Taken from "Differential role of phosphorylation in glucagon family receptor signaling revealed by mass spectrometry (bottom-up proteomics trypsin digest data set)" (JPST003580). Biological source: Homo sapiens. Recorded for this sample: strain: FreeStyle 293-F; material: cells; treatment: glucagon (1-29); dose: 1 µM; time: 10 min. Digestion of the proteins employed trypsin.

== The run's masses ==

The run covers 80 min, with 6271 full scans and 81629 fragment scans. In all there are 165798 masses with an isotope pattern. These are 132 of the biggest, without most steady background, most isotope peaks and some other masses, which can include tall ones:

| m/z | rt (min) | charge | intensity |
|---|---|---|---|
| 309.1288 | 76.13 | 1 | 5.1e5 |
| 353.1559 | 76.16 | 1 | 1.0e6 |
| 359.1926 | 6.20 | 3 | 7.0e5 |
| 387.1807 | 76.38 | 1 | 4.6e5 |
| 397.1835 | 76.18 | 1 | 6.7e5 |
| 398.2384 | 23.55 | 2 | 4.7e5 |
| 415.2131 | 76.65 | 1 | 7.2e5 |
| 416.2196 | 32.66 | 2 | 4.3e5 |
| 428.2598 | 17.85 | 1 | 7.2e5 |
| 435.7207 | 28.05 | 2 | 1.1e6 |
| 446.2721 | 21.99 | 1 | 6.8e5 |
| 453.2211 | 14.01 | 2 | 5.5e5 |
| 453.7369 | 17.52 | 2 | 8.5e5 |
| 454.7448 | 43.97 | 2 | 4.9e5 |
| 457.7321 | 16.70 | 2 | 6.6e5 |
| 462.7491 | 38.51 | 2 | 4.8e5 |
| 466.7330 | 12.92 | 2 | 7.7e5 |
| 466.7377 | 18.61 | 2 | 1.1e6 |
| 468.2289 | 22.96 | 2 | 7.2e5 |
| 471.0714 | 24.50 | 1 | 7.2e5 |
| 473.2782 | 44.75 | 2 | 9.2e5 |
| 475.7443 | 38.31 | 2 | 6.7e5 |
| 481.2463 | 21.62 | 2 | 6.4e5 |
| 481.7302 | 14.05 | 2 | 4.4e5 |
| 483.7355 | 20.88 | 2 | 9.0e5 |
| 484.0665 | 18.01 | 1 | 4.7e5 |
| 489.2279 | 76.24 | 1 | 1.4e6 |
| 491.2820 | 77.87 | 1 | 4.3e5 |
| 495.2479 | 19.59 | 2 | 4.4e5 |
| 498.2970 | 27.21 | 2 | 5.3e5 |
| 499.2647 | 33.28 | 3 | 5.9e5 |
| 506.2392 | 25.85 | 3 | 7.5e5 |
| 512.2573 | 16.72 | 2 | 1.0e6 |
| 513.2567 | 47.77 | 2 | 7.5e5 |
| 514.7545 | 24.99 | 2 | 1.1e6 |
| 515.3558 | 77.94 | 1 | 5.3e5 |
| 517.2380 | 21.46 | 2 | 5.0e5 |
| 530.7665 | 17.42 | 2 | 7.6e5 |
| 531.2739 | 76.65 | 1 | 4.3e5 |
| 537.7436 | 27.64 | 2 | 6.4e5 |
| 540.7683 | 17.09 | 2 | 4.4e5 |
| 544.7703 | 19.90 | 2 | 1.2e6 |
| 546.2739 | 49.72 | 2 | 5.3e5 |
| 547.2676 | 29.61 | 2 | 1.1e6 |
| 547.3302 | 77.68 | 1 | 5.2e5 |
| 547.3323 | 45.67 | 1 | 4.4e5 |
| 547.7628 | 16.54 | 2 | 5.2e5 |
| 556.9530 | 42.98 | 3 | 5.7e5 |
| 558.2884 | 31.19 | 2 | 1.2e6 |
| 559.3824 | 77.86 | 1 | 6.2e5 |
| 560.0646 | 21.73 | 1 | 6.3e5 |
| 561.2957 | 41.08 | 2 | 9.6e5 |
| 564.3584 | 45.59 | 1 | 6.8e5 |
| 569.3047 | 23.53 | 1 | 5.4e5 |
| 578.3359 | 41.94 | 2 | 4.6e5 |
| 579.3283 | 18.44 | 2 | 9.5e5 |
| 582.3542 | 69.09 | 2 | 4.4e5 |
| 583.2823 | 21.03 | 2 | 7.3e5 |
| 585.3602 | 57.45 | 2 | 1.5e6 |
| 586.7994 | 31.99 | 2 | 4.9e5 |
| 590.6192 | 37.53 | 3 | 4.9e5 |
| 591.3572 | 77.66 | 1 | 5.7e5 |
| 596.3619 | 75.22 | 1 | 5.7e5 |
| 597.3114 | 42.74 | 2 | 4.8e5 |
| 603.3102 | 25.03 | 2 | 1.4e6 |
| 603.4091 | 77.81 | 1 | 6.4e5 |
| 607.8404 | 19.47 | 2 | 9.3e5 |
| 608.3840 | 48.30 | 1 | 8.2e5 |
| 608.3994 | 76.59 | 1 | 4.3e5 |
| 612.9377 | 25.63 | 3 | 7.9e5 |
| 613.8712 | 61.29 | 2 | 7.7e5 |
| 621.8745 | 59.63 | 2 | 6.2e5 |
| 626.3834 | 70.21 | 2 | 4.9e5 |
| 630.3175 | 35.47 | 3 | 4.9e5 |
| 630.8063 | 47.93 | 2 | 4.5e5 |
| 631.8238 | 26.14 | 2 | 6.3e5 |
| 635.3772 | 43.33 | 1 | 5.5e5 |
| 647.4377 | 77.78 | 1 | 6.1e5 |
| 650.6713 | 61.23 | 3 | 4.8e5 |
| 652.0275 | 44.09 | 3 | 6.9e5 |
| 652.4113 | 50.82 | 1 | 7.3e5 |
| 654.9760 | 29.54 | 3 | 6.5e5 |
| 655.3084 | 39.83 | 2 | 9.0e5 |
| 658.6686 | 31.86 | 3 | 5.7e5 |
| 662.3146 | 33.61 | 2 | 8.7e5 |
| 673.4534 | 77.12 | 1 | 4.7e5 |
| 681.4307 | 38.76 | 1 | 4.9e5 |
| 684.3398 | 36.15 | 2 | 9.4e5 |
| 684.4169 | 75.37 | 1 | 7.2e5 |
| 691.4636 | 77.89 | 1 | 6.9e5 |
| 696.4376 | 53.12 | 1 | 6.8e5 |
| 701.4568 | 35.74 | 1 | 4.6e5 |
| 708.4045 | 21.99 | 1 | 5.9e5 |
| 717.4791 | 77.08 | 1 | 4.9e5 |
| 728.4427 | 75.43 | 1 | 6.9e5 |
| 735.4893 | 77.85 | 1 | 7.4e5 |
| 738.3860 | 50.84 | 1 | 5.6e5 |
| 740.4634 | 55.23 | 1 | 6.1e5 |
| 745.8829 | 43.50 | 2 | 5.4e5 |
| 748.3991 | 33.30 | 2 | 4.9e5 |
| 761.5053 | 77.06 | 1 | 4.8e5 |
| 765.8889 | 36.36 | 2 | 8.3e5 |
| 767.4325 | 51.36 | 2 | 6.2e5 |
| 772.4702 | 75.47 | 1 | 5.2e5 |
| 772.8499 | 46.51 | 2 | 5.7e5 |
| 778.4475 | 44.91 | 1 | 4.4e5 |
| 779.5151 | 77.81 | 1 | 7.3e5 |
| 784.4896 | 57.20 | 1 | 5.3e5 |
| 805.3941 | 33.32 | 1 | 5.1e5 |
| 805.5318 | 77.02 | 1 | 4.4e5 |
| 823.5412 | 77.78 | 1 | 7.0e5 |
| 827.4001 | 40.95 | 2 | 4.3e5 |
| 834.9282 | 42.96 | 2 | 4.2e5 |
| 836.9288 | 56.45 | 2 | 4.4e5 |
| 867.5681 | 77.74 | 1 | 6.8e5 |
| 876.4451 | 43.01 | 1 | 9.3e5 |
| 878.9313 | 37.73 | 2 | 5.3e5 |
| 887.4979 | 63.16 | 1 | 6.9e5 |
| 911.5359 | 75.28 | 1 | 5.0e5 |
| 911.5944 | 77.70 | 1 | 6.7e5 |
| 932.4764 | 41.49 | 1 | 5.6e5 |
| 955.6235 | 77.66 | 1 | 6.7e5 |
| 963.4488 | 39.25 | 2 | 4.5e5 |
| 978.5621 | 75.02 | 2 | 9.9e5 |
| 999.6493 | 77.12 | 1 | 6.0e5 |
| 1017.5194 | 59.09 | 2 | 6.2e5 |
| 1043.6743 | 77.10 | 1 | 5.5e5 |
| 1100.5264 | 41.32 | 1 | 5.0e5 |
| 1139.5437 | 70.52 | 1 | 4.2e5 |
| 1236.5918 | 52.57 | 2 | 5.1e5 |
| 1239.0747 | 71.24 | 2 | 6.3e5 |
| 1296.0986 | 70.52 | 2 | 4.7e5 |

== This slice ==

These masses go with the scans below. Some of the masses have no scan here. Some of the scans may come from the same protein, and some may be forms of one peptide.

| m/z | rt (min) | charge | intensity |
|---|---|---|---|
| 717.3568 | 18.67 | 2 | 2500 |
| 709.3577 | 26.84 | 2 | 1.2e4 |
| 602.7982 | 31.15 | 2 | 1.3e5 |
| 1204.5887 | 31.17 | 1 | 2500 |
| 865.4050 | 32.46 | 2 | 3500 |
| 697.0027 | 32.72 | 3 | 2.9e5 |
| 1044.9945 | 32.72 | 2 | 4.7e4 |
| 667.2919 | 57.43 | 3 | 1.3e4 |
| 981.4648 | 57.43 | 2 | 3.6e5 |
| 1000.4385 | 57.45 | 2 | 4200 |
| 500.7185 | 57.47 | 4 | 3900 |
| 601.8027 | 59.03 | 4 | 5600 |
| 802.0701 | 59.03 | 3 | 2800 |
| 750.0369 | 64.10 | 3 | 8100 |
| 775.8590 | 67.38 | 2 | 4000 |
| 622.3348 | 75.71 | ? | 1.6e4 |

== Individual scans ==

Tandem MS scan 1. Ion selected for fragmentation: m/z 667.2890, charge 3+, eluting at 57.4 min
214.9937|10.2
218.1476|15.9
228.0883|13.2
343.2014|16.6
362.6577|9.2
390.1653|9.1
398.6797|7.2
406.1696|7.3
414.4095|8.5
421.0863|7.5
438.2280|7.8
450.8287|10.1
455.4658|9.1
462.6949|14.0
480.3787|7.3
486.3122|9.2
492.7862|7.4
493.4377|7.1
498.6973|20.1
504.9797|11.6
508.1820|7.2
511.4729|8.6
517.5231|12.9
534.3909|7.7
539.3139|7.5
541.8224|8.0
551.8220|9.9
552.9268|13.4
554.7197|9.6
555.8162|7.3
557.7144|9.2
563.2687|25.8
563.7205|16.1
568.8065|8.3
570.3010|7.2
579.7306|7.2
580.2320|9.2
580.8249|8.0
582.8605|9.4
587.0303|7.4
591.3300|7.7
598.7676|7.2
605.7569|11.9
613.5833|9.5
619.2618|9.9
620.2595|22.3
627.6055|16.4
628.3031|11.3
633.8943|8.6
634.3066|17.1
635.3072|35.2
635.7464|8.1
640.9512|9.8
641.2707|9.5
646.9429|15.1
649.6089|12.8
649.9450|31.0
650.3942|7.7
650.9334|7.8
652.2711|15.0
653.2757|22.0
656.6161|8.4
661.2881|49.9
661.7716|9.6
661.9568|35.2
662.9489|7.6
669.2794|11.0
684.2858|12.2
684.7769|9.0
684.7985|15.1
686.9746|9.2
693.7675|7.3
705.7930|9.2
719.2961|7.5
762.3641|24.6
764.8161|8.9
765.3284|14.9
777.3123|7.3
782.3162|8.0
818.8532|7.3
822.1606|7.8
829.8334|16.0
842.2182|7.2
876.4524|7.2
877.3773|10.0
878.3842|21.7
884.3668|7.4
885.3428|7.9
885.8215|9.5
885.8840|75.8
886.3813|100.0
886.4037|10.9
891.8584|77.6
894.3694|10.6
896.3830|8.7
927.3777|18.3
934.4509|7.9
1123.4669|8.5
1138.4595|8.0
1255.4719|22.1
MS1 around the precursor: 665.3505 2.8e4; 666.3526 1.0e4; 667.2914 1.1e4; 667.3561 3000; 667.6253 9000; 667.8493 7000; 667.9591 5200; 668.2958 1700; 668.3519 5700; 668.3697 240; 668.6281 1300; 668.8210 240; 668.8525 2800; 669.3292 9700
Putative peptide: TQLEELEDELQATEDAK, carrying a calcium ion in place of two protons (+37.947 Da) at an undetermined site (prob. 0.90)
Protein: Myosin-9 (MYH9, P35579) (or a close relative)
Ion assignments:
  218.1476 y2
  563.2687 y5
  634.3066 y6
  762.3641 y7
  438.2280 y8^2
  764.8161 y13^2
  885.8840 y15^2
  343.2014 b3
  877.3773 y15-NH3^2
  661.2881 precursor-H2O^3
  886.3813 y15^2+i

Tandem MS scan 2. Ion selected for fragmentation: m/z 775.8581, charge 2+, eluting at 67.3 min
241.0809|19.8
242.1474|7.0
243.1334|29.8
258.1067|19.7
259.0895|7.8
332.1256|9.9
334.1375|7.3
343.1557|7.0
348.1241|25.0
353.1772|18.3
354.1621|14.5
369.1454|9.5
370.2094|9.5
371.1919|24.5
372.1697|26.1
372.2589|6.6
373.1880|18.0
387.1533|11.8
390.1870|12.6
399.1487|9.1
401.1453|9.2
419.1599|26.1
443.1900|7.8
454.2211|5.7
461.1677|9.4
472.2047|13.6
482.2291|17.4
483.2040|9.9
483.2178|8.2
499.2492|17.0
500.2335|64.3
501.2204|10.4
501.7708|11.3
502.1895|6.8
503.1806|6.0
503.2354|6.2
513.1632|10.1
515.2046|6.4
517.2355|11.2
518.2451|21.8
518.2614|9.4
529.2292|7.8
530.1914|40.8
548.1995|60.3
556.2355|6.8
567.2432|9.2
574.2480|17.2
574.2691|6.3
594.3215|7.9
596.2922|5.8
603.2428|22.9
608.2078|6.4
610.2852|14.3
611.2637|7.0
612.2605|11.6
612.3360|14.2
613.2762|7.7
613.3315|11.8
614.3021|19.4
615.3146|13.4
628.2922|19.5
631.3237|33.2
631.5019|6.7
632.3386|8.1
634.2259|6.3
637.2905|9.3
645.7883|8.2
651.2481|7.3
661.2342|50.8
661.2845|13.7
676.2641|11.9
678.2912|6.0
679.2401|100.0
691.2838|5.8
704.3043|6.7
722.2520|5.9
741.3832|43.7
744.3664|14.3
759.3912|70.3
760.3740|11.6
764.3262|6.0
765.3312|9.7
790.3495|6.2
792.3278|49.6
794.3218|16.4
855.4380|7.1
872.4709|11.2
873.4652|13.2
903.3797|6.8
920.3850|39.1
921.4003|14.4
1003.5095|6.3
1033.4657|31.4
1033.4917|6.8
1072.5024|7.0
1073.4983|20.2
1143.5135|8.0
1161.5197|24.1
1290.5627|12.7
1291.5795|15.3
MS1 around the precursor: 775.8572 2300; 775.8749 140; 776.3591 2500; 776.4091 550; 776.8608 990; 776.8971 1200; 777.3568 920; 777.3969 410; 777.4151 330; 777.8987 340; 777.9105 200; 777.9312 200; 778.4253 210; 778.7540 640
Putative peptide: SMEAEMIQLQEEL (prob. 0.99)
Protein: Myosin-9 (MYH9, P35579)
Ion assignments:
  390.1870 y3
  518.2451 y4
  631.3237 y5
  759.3912 y6
  872.4709 y7
  1003.5095 y8
  348.1241 b3
  419.1599 b4
  548.1995 b5
  679.2401 b6
  792.3278 b7
  920.3850 b8
  1033.4657 b9
  1161.5197 b10
  1290.5627 b11
  243.1334 y2-H2O
  372.1697 y3-H2O
  500.2335 y4-H2O
  501.2204 y4-NH3
  614.3021 y5-NH3
  741.3832 y6-H2O
  855.4380 y7-NH3
  401.1453 b4-H2O
  530.1914 b5-H2O
  661.2342 b6-H2O
  1143.5135 b10-H2O
  651.2481 a6
  764.3262 a7
  242.1474 int IQ
  258.1067 int QE
  332.1256 int MEA
  370.2094 int QLQ
  371.1919 int LQE
  373.1880 int MIQ
  387.1533 int QEE
  461.1677 int MEAE
  499.2492 int QLQE

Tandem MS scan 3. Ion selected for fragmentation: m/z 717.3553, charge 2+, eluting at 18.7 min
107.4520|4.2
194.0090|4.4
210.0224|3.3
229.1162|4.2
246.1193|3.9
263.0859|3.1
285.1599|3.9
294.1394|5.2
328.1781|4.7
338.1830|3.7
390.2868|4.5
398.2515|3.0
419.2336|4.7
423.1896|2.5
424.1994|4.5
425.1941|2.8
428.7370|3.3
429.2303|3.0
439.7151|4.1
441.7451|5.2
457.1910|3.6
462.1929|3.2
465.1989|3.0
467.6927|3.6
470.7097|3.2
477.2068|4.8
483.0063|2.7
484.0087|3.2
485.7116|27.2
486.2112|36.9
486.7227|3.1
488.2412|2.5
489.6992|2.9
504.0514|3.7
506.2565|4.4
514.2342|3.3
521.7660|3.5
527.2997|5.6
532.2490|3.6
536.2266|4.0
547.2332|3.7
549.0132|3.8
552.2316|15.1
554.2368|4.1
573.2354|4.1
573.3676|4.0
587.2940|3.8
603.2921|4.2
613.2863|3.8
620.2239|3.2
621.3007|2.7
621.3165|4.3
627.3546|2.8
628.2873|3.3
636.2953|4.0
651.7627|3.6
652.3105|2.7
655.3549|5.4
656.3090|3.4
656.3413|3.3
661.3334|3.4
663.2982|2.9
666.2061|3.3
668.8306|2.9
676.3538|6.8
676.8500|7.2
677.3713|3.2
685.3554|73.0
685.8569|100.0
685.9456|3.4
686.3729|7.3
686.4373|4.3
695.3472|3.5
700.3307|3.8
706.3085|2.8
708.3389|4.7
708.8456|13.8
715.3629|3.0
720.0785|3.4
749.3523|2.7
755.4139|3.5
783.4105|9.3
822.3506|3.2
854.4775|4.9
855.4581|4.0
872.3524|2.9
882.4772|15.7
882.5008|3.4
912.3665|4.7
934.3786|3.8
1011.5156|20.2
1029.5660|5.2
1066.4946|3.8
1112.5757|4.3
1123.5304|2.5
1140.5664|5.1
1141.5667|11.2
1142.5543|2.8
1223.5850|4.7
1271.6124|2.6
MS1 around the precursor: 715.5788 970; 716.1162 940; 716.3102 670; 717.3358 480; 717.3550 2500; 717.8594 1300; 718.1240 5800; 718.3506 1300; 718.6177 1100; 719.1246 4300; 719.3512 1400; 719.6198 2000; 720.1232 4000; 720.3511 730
Putative peptide: [Carbamidomethyl]-RALEQQVEEM[Oxidation]K (prob. 0.40)
Protein: Myosin-9 (MYH9, P35579), if the peptide is right
Ion assignments:
  423.1896 y3
  552.2316 y4
  398.2515 b3
  527.2997 b4
  655.3549 b5
  328.1781 b5^2
  783.4105 b6
  882.4772 b7
  441.7451 b7^2
  1011.5156 b8
  506.2565 b8^2
  1140.5664 b9
  715.3629 y6-CH4SO
  1123.5304 b9-NH3
  627.3546 a5
  755.4139 a6
  854.4775 a7
  1112.5757 a9
  685.3554 precursor-CH4SO^2
  708.3389 precursor-H2O^2
  708.8456 precursor-NH3^2
  685.8569 precursor-CH4SO^2+i

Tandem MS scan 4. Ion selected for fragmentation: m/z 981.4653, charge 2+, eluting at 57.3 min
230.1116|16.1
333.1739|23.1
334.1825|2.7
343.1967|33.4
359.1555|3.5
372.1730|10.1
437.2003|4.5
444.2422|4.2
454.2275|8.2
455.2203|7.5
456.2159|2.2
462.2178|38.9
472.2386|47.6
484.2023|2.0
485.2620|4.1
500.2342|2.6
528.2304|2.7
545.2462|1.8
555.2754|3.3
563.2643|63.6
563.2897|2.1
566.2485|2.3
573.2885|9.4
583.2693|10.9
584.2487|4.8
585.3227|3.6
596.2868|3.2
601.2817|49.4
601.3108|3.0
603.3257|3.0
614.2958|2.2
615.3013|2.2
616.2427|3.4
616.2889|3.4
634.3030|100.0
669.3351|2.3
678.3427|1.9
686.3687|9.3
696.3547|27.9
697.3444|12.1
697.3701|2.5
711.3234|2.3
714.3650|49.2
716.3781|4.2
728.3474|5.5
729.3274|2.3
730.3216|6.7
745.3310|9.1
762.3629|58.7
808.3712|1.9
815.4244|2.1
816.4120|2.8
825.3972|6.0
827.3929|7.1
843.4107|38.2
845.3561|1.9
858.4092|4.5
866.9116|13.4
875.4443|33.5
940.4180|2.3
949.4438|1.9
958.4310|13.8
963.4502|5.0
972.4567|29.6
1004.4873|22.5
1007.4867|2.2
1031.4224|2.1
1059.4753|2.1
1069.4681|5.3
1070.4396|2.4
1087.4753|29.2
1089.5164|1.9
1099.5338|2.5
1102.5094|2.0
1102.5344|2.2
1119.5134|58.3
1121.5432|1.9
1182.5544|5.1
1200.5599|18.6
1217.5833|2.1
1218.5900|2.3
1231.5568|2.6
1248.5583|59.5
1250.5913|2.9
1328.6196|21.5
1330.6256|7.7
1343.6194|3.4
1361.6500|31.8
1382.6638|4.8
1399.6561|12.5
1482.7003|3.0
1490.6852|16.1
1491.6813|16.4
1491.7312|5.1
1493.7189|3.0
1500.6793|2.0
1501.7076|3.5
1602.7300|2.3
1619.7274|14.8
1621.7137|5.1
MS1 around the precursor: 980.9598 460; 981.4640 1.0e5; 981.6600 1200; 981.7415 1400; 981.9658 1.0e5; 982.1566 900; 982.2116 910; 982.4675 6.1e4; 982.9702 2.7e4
Compared with scan 1, this peptide measures about 37.93 Da lighter. Shared peaks include scan 1's b3, y5, y6 and y7. Shifted by that mass, divided by the ion's charge: scan 1's y15^2 to 866.9116.
Putative peptide: TQLEELEDELQATEDAK (prob. 0.99)
Protein: Myosin-9 (MYH9, P35579) (or a close relative)
Ion assignments:
  333.1739 y3
  462.2178 y4
  563.2643 y5
  634.3030 y6
  762.3629 y7
  875.4443 y8
  1004.4873 y9
  1119.5134 y10
  1248.5583 y11
  1361.6500 y12
  1490.6852 y13
  1619.7274 y14
  866.9116 y15^2
  230.1116 b2
  343.1967 b3
  472.2386 b4
  601.2817 b5
  714.3650 b6
  843.4107 b7
  958.4310 b8
  1087.4753 b9
  1200.5599 b10
  1328.6196 b11
  1399.6561 b12
  616.2889 y6-H2O
  745.3310 y7-NH3
  1343.6194 y12-H2O
  454.2275 b4-H2O
  583.2693 b5-H2O
  584.2487 b5-NH3
  696.3547 b6-H2O
  697.3444 b6-NH3
  825.3972 b7-H2O
  940.4180 b8-H2O
  1069.4681 b9-H2O
  1182.5544 b10-H2O
  1482.7003 b13-H2O
  444.2422 a4
  573.2885 a5
  686.3687 a6
  1059.4753 a9
  972.4567 precursor-H2O^2
  372.1730 int LEE
  485.2620 int LEEL
  500.2342 int QLEE
  1491.6813 y13+i

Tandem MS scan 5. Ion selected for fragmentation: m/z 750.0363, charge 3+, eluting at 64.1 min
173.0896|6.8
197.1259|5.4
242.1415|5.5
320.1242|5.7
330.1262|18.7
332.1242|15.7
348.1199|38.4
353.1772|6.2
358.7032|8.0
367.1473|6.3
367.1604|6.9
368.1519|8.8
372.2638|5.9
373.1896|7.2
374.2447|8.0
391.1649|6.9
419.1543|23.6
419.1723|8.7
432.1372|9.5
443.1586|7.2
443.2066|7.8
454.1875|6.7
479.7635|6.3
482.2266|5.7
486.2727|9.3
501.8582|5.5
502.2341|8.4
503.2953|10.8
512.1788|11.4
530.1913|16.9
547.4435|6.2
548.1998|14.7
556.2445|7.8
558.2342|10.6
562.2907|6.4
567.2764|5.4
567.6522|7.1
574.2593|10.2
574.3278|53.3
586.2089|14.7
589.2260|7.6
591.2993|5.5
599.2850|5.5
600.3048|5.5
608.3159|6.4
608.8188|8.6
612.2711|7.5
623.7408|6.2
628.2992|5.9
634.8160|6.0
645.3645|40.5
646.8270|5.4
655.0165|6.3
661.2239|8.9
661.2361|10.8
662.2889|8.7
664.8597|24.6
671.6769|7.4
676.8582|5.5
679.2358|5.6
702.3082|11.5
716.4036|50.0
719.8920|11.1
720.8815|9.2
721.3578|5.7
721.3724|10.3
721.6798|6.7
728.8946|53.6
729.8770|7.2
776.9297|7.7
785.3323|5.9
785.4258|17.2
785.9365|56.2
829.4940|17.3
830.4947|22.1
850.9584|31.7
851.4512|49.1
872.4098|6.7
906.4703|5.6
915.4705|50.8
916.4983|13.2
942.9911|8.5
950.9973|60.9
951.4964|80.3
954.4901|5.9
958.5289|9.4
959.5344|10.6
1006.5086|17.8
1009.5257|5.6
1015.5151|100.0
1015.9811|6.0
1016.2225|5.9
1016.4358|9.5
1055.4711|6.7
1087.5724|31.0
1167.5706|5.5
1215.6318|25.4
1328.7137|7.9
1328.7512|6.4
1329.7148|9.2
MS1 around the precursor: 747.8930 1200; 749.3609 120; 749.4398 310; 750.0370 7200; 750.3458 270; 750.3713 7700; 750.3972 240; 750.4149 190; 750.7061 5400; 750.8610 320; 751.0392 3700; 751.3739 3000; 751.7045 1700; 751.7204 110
Compared with scan 2, this peptide measures about 697.39 Da heavier. Recurring here: that scan's b3, b4, b5 and b6. Shifted by that mass: scan 2's y3 to 1087.5724 (y10 here), y4 to 1215.6318 (y11 here), y5 to 1328.7137 (y12 here).
Putative peptide: SMEAEMIQLQEELAAAERAK (prob. 0.99)
Protein: Myosin-9 (MYH9, P35579)
Ion assignments:
  374.2447 y3
  503.2953 y4
  574.3278 y5
  645.3645 y6
  716.4036 y7
  358.7032 y7^2
  829.4940 y8
  958.5289 y9
  479.7635 y9^2
  1087.5724 y10
  1215.6318 y11
  608.3159 y11^2
  1328.7137 y12
  664.8597 y12^2
  728.8946 y13^2
  785.4258 y14^2
  850.9584 y15^2
  915.4705 y16^2
  950.9973 y17^2
  1015.5151 y18^2
  348.1199 b3
  419.1543 b4
  548.1998 b5
  679.2358 b6
  1015.9811 b18^2
  486.2727 y4-NH3
  719.8920 y13-H2O^2
  776.9297 y14-NH3^2
  906.4703 y16-H2O^2
  1006.5086 y18-H2O^2
  530.1913 b5-H2O
  661.2361 b6-H2O
  1016.4358 b9-NH3
  320.1242 a3
  391.1649 a4
  330.1262 int EAE
  332.1242 int MEA
  373.1896 int MIQ
  502.2341 int EMIQ
  608.8188 y11^2+i
  951.4964 y17^2+i
  959.5344 y9+i
  1329.7148 y12+i

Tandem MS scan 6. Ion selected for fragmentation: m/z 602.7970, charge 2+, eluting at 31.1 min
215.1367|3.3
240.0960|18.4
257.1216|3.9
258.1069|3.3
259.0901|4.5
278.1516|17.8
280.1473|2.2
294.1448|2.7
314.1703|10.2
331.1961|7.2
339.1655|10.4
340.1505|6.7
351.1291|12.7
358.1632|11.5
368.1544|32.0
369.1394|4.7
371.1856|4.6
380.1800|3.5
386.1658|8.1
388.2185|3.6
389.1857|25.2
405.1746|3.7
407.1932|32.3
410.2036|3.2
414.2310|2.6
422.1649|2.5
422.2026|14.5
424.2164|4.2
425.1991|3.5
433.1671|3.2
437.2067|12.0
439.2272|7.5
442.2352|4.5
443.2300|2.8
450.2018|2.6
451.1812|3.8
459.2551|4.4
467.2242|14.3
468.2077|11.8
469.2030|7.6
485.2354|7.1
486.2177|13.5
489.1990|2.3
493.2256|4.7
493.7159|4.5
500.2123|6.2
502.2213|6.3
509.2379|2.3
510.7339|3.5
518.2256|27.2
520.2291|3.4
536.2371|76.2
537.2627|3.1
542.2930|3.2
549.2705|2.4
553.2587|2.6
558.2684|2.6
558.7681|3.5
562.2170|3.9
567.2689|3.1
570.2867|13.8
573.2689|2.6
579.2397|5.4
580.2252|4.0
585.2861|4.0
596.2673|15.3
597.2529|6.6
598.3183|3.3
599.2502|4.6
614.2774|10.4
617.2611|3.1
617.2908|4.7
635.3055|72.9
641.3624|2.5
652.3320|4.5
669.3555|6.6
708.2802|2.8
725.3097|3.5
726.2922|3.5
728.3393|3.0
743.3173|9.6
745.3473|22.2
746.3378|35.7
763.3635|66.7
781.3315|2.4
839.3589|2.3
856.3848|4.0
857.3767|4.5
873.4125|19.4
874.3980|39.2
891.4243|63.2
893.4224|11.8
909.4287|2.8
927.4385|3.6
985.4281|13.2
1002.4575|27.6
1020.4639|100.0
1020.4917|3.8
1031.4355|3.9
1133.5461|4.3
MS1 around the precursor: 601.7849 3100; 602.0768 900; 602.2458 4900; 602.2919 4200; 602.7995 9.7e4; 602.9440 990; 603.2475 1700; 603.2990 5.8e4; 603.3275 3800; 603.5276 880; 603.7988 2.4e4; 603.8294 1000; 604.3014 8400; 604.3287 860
Putative peptide: ALEQQVEEMK (prob. 0.99)
Protein: Myosin-9 (MYH9, P35579)
Ion assignments:
  278.1516 y2
  407.1932 y3
  536.2371 y4
  635.3055 y5
  763.3635 y6
  891.4243 y7
  1020.4639 y8
  510.7339 y8^2
  1133.5461 y9
  314.1703 b3
  570.2867 b5
  669.3555 b6
  927.4385 b8
  389.1857 y3-H2O
  518.2256 y4-H2O
  617.2908 y5-H2O
  745.3473 y6-H2O
  746.3378 y6-NH3
  873.4125 y7-H2O
  874.3980 y7-NH3
  437.2067 y7-H2O^2
  1002.4575 y8-H2O
  502.2213 y8-NH3^2
  558.2684 y9-H2O^2
  558.7681 y9-NH3^2
  424.2164 b4-H2O
  425.1991 b4-NH3
  553.2587 b5-NH3
  652.3320 b6-NH3
  909.4287 b8-H2O
  542.2930 a5
  641.3624 a6
  240.0960 int EQ-H2O
  257.1216 int QQ
  258.1069 int EQ
  259.0901 int EE
  368.1544 int EQQ-H2O
  386.1658 int EQQ
  485.2354 int EQQV
  486.2177 int QVEE
  489.1990 int VEEM

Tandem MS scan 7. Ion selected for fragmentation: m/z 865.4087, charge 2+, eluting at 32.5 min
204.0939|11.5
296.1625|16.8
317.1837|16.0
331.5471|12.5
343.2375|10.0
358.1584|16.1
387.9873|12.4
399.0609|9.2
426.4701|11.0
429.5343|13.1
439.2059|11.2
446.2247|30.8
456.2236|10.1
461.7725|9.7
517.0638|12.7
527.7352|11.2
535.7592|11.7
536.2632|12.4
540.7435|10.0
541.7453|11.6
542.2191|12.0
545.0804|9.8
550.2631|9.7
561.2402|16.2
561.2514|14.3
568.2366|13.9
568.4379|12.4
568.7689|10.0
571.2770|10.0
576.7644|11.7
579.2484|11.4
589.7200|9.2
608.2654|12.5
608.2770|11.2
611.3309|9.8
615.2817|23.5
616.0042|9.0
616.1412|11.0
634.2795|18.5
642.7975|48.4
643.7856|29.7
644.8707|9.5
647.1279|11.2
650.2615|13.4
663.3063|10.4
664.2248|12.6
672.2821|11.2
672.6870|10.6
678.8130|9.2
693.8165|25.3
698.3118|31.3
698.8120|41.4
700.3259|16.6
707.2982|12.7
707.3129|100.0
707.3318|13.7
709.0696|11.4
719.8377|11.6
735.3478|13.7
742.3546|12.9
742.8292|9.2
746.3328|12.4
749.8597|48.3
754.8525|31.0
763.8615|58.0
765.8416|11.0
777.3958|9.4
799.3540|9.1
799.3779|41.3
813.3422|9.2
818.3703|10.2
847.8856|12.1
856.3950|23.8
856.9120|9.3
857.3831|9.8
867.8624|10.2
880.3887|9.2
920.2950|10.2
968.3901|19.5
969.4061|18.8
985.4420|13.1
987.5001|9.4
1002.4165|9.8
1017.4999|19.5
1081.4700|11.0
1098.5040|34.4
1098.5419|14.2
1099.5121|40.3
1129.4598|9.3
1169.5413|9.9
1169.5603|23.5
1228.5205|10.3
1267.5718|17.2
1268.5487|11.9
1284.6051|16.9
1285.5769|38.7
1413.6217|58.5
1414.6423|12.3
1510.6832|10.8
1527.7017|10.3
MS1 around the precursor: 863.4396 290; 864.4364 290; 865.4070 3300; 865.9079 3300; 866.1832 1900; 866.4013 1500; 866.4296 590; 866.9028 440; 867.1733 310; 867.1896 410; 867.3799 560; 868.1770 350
Putative peptide: QAQQERDELADEIAN (prob. 0.99)
Protein: Myosin-9 (MYH9, P35579)
Ion assignments:
  204.0939 y2
  317.1837 y3
  446.2247 y4
  561.2514 y5
  765.8416 y13^2
  456.2236 b4
  856.3950 b7
  985.4420 b8
  1098.5040 b9
  1169.5603 b10
  1284.6051 b11
  642.7975 b11^2
  1413.6217 b12
  707.3129 b12^2
  763.8615 b13^2
  799.3779 b14^2
  857.3831 y8-NH3
  568.2366 b5-NH3
  968.3901 b8-NH3
  1081.4700 b9-NH3
  576.7644 b10-NH3^2
  1267.5718 b11-NH3
  634.2795 b11-NH3^2
  698.3118 b12-H2O^2
  698.8120 b12-NH3^2
  754.8525 b13-H2O^2
  1099.5121 b9+i

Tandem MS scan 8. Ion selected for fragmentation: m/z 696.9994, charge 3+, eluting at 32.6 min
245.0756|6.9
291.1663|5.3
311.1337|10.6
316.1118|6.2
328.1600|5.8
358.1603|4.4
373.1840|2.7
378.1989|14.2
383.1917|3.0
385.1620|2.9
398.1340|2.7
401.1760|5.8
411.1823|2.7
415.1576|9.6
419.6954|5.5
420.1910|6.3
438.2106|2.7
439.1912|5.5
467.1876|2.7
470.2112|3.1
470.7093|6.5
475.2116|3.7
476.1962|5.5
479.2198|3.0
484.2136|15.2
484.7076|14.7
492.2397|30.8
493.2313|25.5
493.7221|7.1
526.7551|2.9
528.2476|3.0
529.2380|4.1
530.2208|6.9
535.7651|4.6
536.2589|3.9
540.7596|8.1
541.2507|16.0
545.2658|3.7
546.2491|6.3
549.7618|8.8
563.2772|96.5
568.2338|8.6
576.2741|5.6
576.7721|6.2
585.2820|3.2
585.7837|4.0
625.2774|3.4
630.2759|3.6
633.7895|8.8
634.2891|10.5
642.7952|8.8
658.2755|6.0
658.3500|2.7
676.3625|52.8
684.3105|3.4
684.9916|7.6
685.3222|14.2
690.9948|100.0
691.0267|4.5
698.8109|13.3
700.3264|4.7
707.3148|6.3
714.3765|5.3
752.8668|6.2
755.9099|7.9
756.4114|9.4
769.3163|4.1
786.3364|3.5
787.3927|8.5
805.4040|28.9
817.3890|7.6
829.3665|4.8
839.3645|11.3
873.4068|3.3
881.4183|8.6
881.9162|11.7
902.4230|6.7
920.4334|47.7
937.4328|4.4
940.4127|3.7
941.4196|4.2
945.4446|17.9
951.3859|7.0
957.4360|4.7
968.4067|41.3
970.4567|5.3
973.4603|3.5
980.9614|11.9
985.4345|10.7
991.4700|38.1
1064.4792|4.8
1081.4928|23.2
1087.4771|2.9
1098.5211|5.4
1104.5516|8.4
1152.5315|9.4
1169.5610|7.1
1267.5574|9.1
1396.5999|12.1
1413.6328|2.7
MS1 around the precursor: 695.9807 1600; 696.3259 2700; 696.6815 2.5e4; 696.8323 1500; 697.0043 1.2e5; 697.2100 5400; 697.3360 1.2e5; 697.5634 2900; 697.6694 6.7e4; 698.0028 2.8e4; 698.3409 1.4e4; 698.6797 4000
Compared with scan 7, the neutral mass is about 359.17 Da heavier. Recurring here: scan 7's b8, b9, b10, b11^2, b12 and b12^2. Shifted by that mass, divided by the ion's charge: scan 7's y2 to 563.2772 (y6 here), y3 to 676.3625 (y7 here), y4 to 805.4040 (y8 here), y5 to 920.4334 (y9 here), y13^2 to 945.4446 (y17^2 here).
Putative peptide: QAQQERDELADEIANSSGK (prob. 0.99)
Protein: Myosin-9 (MYH9, P35579)
Ion assignments:
  291.1663 y3
  378.1989 y4
  492.2397 y5
  563.2772 y6
  676.3625 y7
  805.4040 y8
  920.4334 y9
  991.4700 y10
  1104.5516 y11
  752.8668 y14^2
  817.3890 y15^2
  881.4183 y16^2
  945.4446 y17^2
  980.9614 y18^2
  328.1600 b3
  985.4345 b8
  1098.5211 b9
  549.7618 b9^2
  1169.5610 b10
  585.2820 b10^2
  642.7952 b11^2
  1413.6328 b12
  707.3148 b12^2
  475.2116 y5-NH3
  545.2658 y6-H2O
  546.2491 y6-NH3
  658.3500 y7-H2O
  787.3927 y8-H2O
  902.4230 y9-H2O
  973.4603 y10-H2O
  311.1337 b3-NH3
  438.2106 b4-H2O
  439.1912 b4-NH3
  568.2338 b5-NH3
  839.3645 b7-NH3
  419.6954 b7-H2O^2
  420.1910 b7-NH3^2
  968.4067 b8-NH3
  484.2136 b8-H2O^2
  484.7076 b8-NH3^2
  1081.4928 b9-NH3
  540.7596 b9-H2O^2
  541.2507 b9-NH3^2
  1152.5315 b10-NH3
  576.2741 b10-H2O^2
  576.7721 b10-NH3^2
  1267.5574 b11-NH3
  633.7895 b11-H2O^2
  634.2891 b11-NH3^2
  1396.5999 b12-NH3
  698.8109 b12-NH3^2
  957.4360 a8
  690.9948 precursor-H2O^3
  245.0756 int DE
  316.1118 int ADE
  358.1603 int DEL
  401.1760 int ERD
  529.2380 int QERD
  530.2208 int ERDE
  585.7837 b10^2+i
  881.9162 y16^2+i

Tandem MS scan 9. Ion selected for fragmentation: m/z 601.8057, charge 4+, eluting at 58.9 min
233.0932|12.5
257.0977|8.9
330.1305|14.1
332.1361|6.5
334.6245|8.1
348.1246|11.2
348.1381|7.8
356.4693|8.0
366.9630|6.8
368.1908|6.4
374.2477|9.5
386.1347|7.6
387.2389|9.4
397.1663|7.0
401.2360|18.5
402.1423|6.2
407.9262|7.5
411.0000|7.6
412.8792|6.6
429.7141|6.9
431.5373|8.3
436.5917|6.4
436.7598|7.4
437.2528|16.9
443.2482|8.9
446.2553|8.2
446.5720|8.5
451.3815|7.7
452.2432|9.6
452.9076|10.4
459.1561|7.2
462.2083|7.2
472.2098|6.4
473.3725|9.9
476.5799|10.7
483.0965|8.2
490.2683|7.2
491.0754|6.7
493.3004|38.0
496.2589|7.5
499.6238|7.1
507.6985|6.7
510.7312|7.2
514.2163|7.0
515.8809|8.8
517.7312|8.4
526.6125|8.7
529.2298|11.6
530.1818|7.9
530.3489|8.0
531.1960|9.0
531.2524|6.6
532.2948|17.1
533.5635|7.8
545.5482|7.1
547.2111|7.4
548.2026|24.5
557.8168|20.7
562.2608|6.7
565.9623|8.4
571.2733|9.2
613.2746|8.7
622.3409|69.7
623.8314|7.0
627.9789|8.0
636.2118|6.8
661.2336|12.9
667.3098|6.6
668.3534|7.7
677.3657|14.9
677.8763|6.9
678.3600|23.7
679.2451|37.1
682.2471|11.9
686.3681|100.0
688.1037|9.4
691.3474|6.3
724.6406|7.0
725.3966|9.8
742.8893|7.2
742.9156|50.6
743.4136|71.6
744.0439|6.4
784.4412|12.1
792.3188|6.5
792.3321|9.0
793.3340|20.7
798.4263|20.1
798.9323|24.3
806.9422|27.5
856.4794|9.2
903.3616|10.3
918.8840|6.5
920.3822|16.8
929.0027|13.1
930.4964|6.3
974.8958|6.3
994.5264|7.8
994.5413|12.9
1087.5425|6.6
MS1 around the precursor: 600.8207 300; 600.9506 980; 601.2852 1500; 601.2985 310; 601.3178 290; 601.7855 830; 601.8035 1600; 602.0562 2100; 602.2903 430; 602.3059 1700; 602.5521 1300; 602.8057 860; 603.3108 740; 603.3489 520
Compared with scan 5, the neutral mass is about 156.11 Da heavier. The peaks in common include scan 5's b3, b5 and b6. Moved by the same mass, divided by the ion's charge: scan 5's y3 to 530.3489 (y4 here), y7^2 to 436.7598 (y8^2 here), y9^2 to 557.8168 (y10^2 here), y11^2 to 686.3681 (y12^2 here), y12^2 to 742.9156 (y13^2 here).
Putative peptide: SMEAEMIQLQEELAAAERAKR (prob. 0.99)
Protein: Myosin-9 (MYH9, P35579)
Ion assignments:
  374.2477 y3
  530.3489 y4
  401.2360 y7^2
  436.7598 y8^2
  493.3004 y9^2
  557.8168 y10^2
  622.3409 y11^2
  686.3681 y12^2
  742.9156 y13^2
  806.9422 y14^2
  929.0027 y16^2
  348.1246 b3
  548.2026 b5
  679.2451 b6
  792.3321 b7
  920.3822 b8
  744.0439 b20^3
  784.4412 y7-NH3
  677.3657 y12-H2O^2
  798.4263 y14-NH3^2
  530.1818 b5-H2O
  661.2336 b6-H2O
  903.3616 b8-NH3
  330.1305 int EAE
  743.4136 y13^2+i
  798.9323 y14-NH3^2+i

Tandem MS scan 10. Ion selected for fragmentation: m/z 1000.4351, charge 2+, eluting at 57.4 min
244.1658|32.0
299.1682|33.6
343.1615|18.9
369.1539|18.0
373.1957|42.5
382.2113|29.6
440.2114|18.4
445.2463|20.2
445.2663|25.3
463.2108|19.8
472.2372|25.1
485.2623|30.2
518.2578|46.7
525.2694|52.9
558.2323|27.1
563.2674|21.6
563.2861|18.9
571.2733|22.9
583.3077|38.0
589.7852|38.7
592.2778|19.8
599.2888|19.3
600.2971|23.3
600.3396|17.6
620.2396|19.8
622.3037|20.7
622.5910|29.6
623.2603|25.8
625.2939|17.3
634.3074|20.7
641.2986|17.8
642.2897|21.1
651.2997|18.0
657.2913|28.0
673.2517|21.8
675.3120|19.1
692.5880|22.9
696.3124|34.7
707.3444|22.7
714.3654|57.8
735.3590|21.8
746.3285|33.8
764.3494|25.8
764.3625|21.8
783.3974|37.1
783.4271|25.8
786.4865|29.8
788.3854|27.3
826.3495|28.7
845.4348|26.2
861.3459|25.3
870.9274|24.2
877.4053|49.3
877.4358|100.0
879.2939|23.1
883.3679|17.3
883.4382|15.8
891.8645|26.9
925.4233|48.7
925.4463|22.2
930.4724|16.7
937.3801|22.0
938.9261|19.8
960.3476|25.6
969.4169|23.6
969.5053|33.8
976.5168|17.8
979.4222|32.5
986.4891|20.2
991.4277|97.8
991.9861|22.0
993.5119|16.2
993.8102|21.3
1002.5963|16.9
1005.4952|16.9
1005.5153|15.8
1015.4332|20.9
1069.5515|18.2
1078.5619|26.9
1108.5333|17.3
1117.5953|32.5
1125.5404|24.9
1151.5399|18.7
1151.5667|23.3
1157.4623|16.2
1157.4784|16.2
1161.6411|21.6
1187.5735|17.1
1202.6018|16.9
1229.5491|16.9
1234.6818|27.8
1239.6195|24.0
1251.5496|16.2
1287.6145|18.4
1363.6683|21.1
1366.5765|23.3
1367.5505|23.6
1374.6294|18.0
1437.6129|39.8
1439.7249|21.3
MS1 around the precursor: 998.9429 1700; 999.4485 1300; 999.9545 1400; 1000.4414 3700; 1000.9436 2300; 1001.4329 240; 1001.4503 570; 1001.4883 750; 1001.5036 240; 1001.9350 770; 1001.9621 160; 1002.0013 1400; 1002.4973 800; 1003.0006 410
Putative peptide: no peptide assigned

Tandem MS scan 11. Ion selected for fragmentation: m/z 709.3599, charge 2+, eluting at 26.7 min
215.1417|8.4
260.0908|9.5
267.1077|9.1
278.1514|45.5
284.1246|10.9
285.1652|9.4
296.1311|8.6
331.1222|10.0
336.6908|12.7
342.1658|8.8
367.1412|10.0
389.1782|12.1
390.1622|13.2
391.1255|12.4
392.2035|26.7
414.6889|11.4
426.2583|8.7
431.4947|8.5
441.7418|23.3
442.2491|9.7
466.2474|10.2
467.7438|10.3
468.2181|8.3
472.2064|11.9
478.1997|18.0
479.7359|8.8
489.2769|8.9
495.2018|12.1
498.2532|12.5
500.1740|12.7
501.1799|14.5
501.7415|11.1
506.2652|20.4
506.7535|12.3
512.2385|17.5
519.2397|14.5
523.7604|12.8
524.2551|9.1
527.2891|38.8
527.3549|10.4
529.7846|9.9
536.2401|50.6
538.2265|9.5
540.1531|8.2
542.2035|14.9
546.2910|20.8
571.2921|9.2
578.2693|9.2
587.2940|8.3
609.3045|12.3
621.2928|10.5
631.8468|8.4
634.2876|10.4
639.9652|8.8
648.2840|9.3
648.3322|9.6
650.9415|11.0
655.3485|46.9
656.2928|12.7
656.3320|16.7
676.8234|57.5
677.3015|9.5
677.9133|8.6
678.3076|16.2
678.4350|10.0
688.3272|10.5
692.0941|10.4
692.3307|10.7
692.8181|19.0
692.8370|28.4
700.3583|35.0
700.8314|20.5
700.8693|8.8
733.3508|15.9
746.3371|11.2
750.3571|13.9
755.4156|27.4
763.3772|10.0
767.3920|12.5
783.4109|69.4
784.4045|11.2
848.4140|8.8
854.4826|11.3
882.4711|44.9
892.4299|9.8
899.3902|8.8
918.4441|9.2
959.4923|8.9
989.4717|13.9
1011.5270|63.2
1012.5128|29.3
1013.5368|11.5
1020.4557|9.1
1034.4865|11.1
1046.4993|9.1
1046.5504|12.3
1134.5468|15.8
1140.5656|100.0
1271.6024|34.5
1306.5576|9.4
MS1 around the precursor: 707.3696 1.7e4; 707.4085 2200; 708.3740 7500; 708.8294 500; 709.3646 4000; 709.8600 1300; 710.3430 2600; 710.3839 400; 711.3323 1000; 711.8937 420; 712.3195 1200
Putative peptide: [Carbamidomethyl]-RALEQQVEEMK (prob. 0.50)
Protein: Myosin-9 (MYH9, P35579), if the peptide is right
Ion assignments:
  278.1514 y2
  536.2401 y4
  763.3772 y6
  1020.4557 y8
  285.1652 b2
  527.2891 b4
  655.3485 b5
  783.4109 b6
  392.2035 b6^2
  882.4711 b7
  441.7418 b7^2
  1011.5270 b8
  506.2652 b8^2
  1140.5656 b9
  1271.6024 b10
  389.1782 y3-H2O
  390.1622 y3-NH3
  746.3371 y6-NH3
  501.7415 y8-H2O^2
  755.4156 a6
  854.4826 a7
  700.3583 precursor-H2O^2

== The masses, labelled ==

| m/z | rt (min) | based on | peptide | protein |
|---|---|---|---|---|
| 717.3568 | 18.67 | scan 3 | [Carbamidomethyl]-RALEQQVEEM[Oxidation]K (only a guess) | MYH9, if the peptide is right |
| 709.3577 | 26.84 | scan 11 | [Carbamidomethyl]-RALEQQVEEMK (only a guess) | MYH9, if the peptide is right |
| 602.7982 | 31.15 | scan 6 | ALEQQVEEMK | MYH9 |
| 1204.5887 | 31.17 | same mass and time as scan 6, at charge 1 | ALEQQVEEMK | MYH9 |
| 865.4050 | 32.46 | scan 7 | QAQQERDELADEIAN | MYH9 |
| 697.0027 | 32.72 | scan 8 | QAQQERDELADEIANSSGK | MYH9 |
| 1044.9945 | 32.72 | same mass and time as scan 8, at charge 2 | QAQQERDELADEIANSSGK | MYH9 |
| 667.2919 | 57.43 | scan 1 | TQLEELEDELQATEDAK with a calcium ion in place of two protons (+37.947 Da) (unlocalised) | MYH9 (or a close relative) |
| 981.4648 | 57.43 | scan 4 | TQLEELEDELQATEDAK | MYH9 (or a close relative) |
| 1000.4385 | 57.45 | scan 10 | unknown | - |
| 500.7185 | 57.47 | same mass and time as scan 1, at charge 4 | TQLEELEDELQATEDAK + a calcium ion in place of two protons (+37.947 Da) (site open) | MYH9 (or a close relative) |
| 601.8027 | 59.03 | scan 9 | SMEAEMIQLQEELAAAERAKR | MYH9 |
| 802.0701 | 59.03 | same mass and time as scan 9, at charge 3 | SMEAEMIQLQEELAAAERAKR | MYH9 |
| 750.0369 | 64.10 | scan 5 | SMEAEMIQLQEELAAAERAK | MYH9 |
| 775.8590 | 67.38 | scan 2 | SMEAEMIQLQEEL | MYH9 |
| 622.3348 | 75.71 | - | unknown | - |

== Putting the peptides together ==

- Scans 1, 2, 4, 5, 6, 7, 8 and 9: 7 peptides of Myosin-9 (MYH9, P35579). These scans cover residues 1529-1555 and 1677-1716 of its 1960 residues. 1 of the peptides could also come from a close relative. Scans 3 and 11 may belong here too.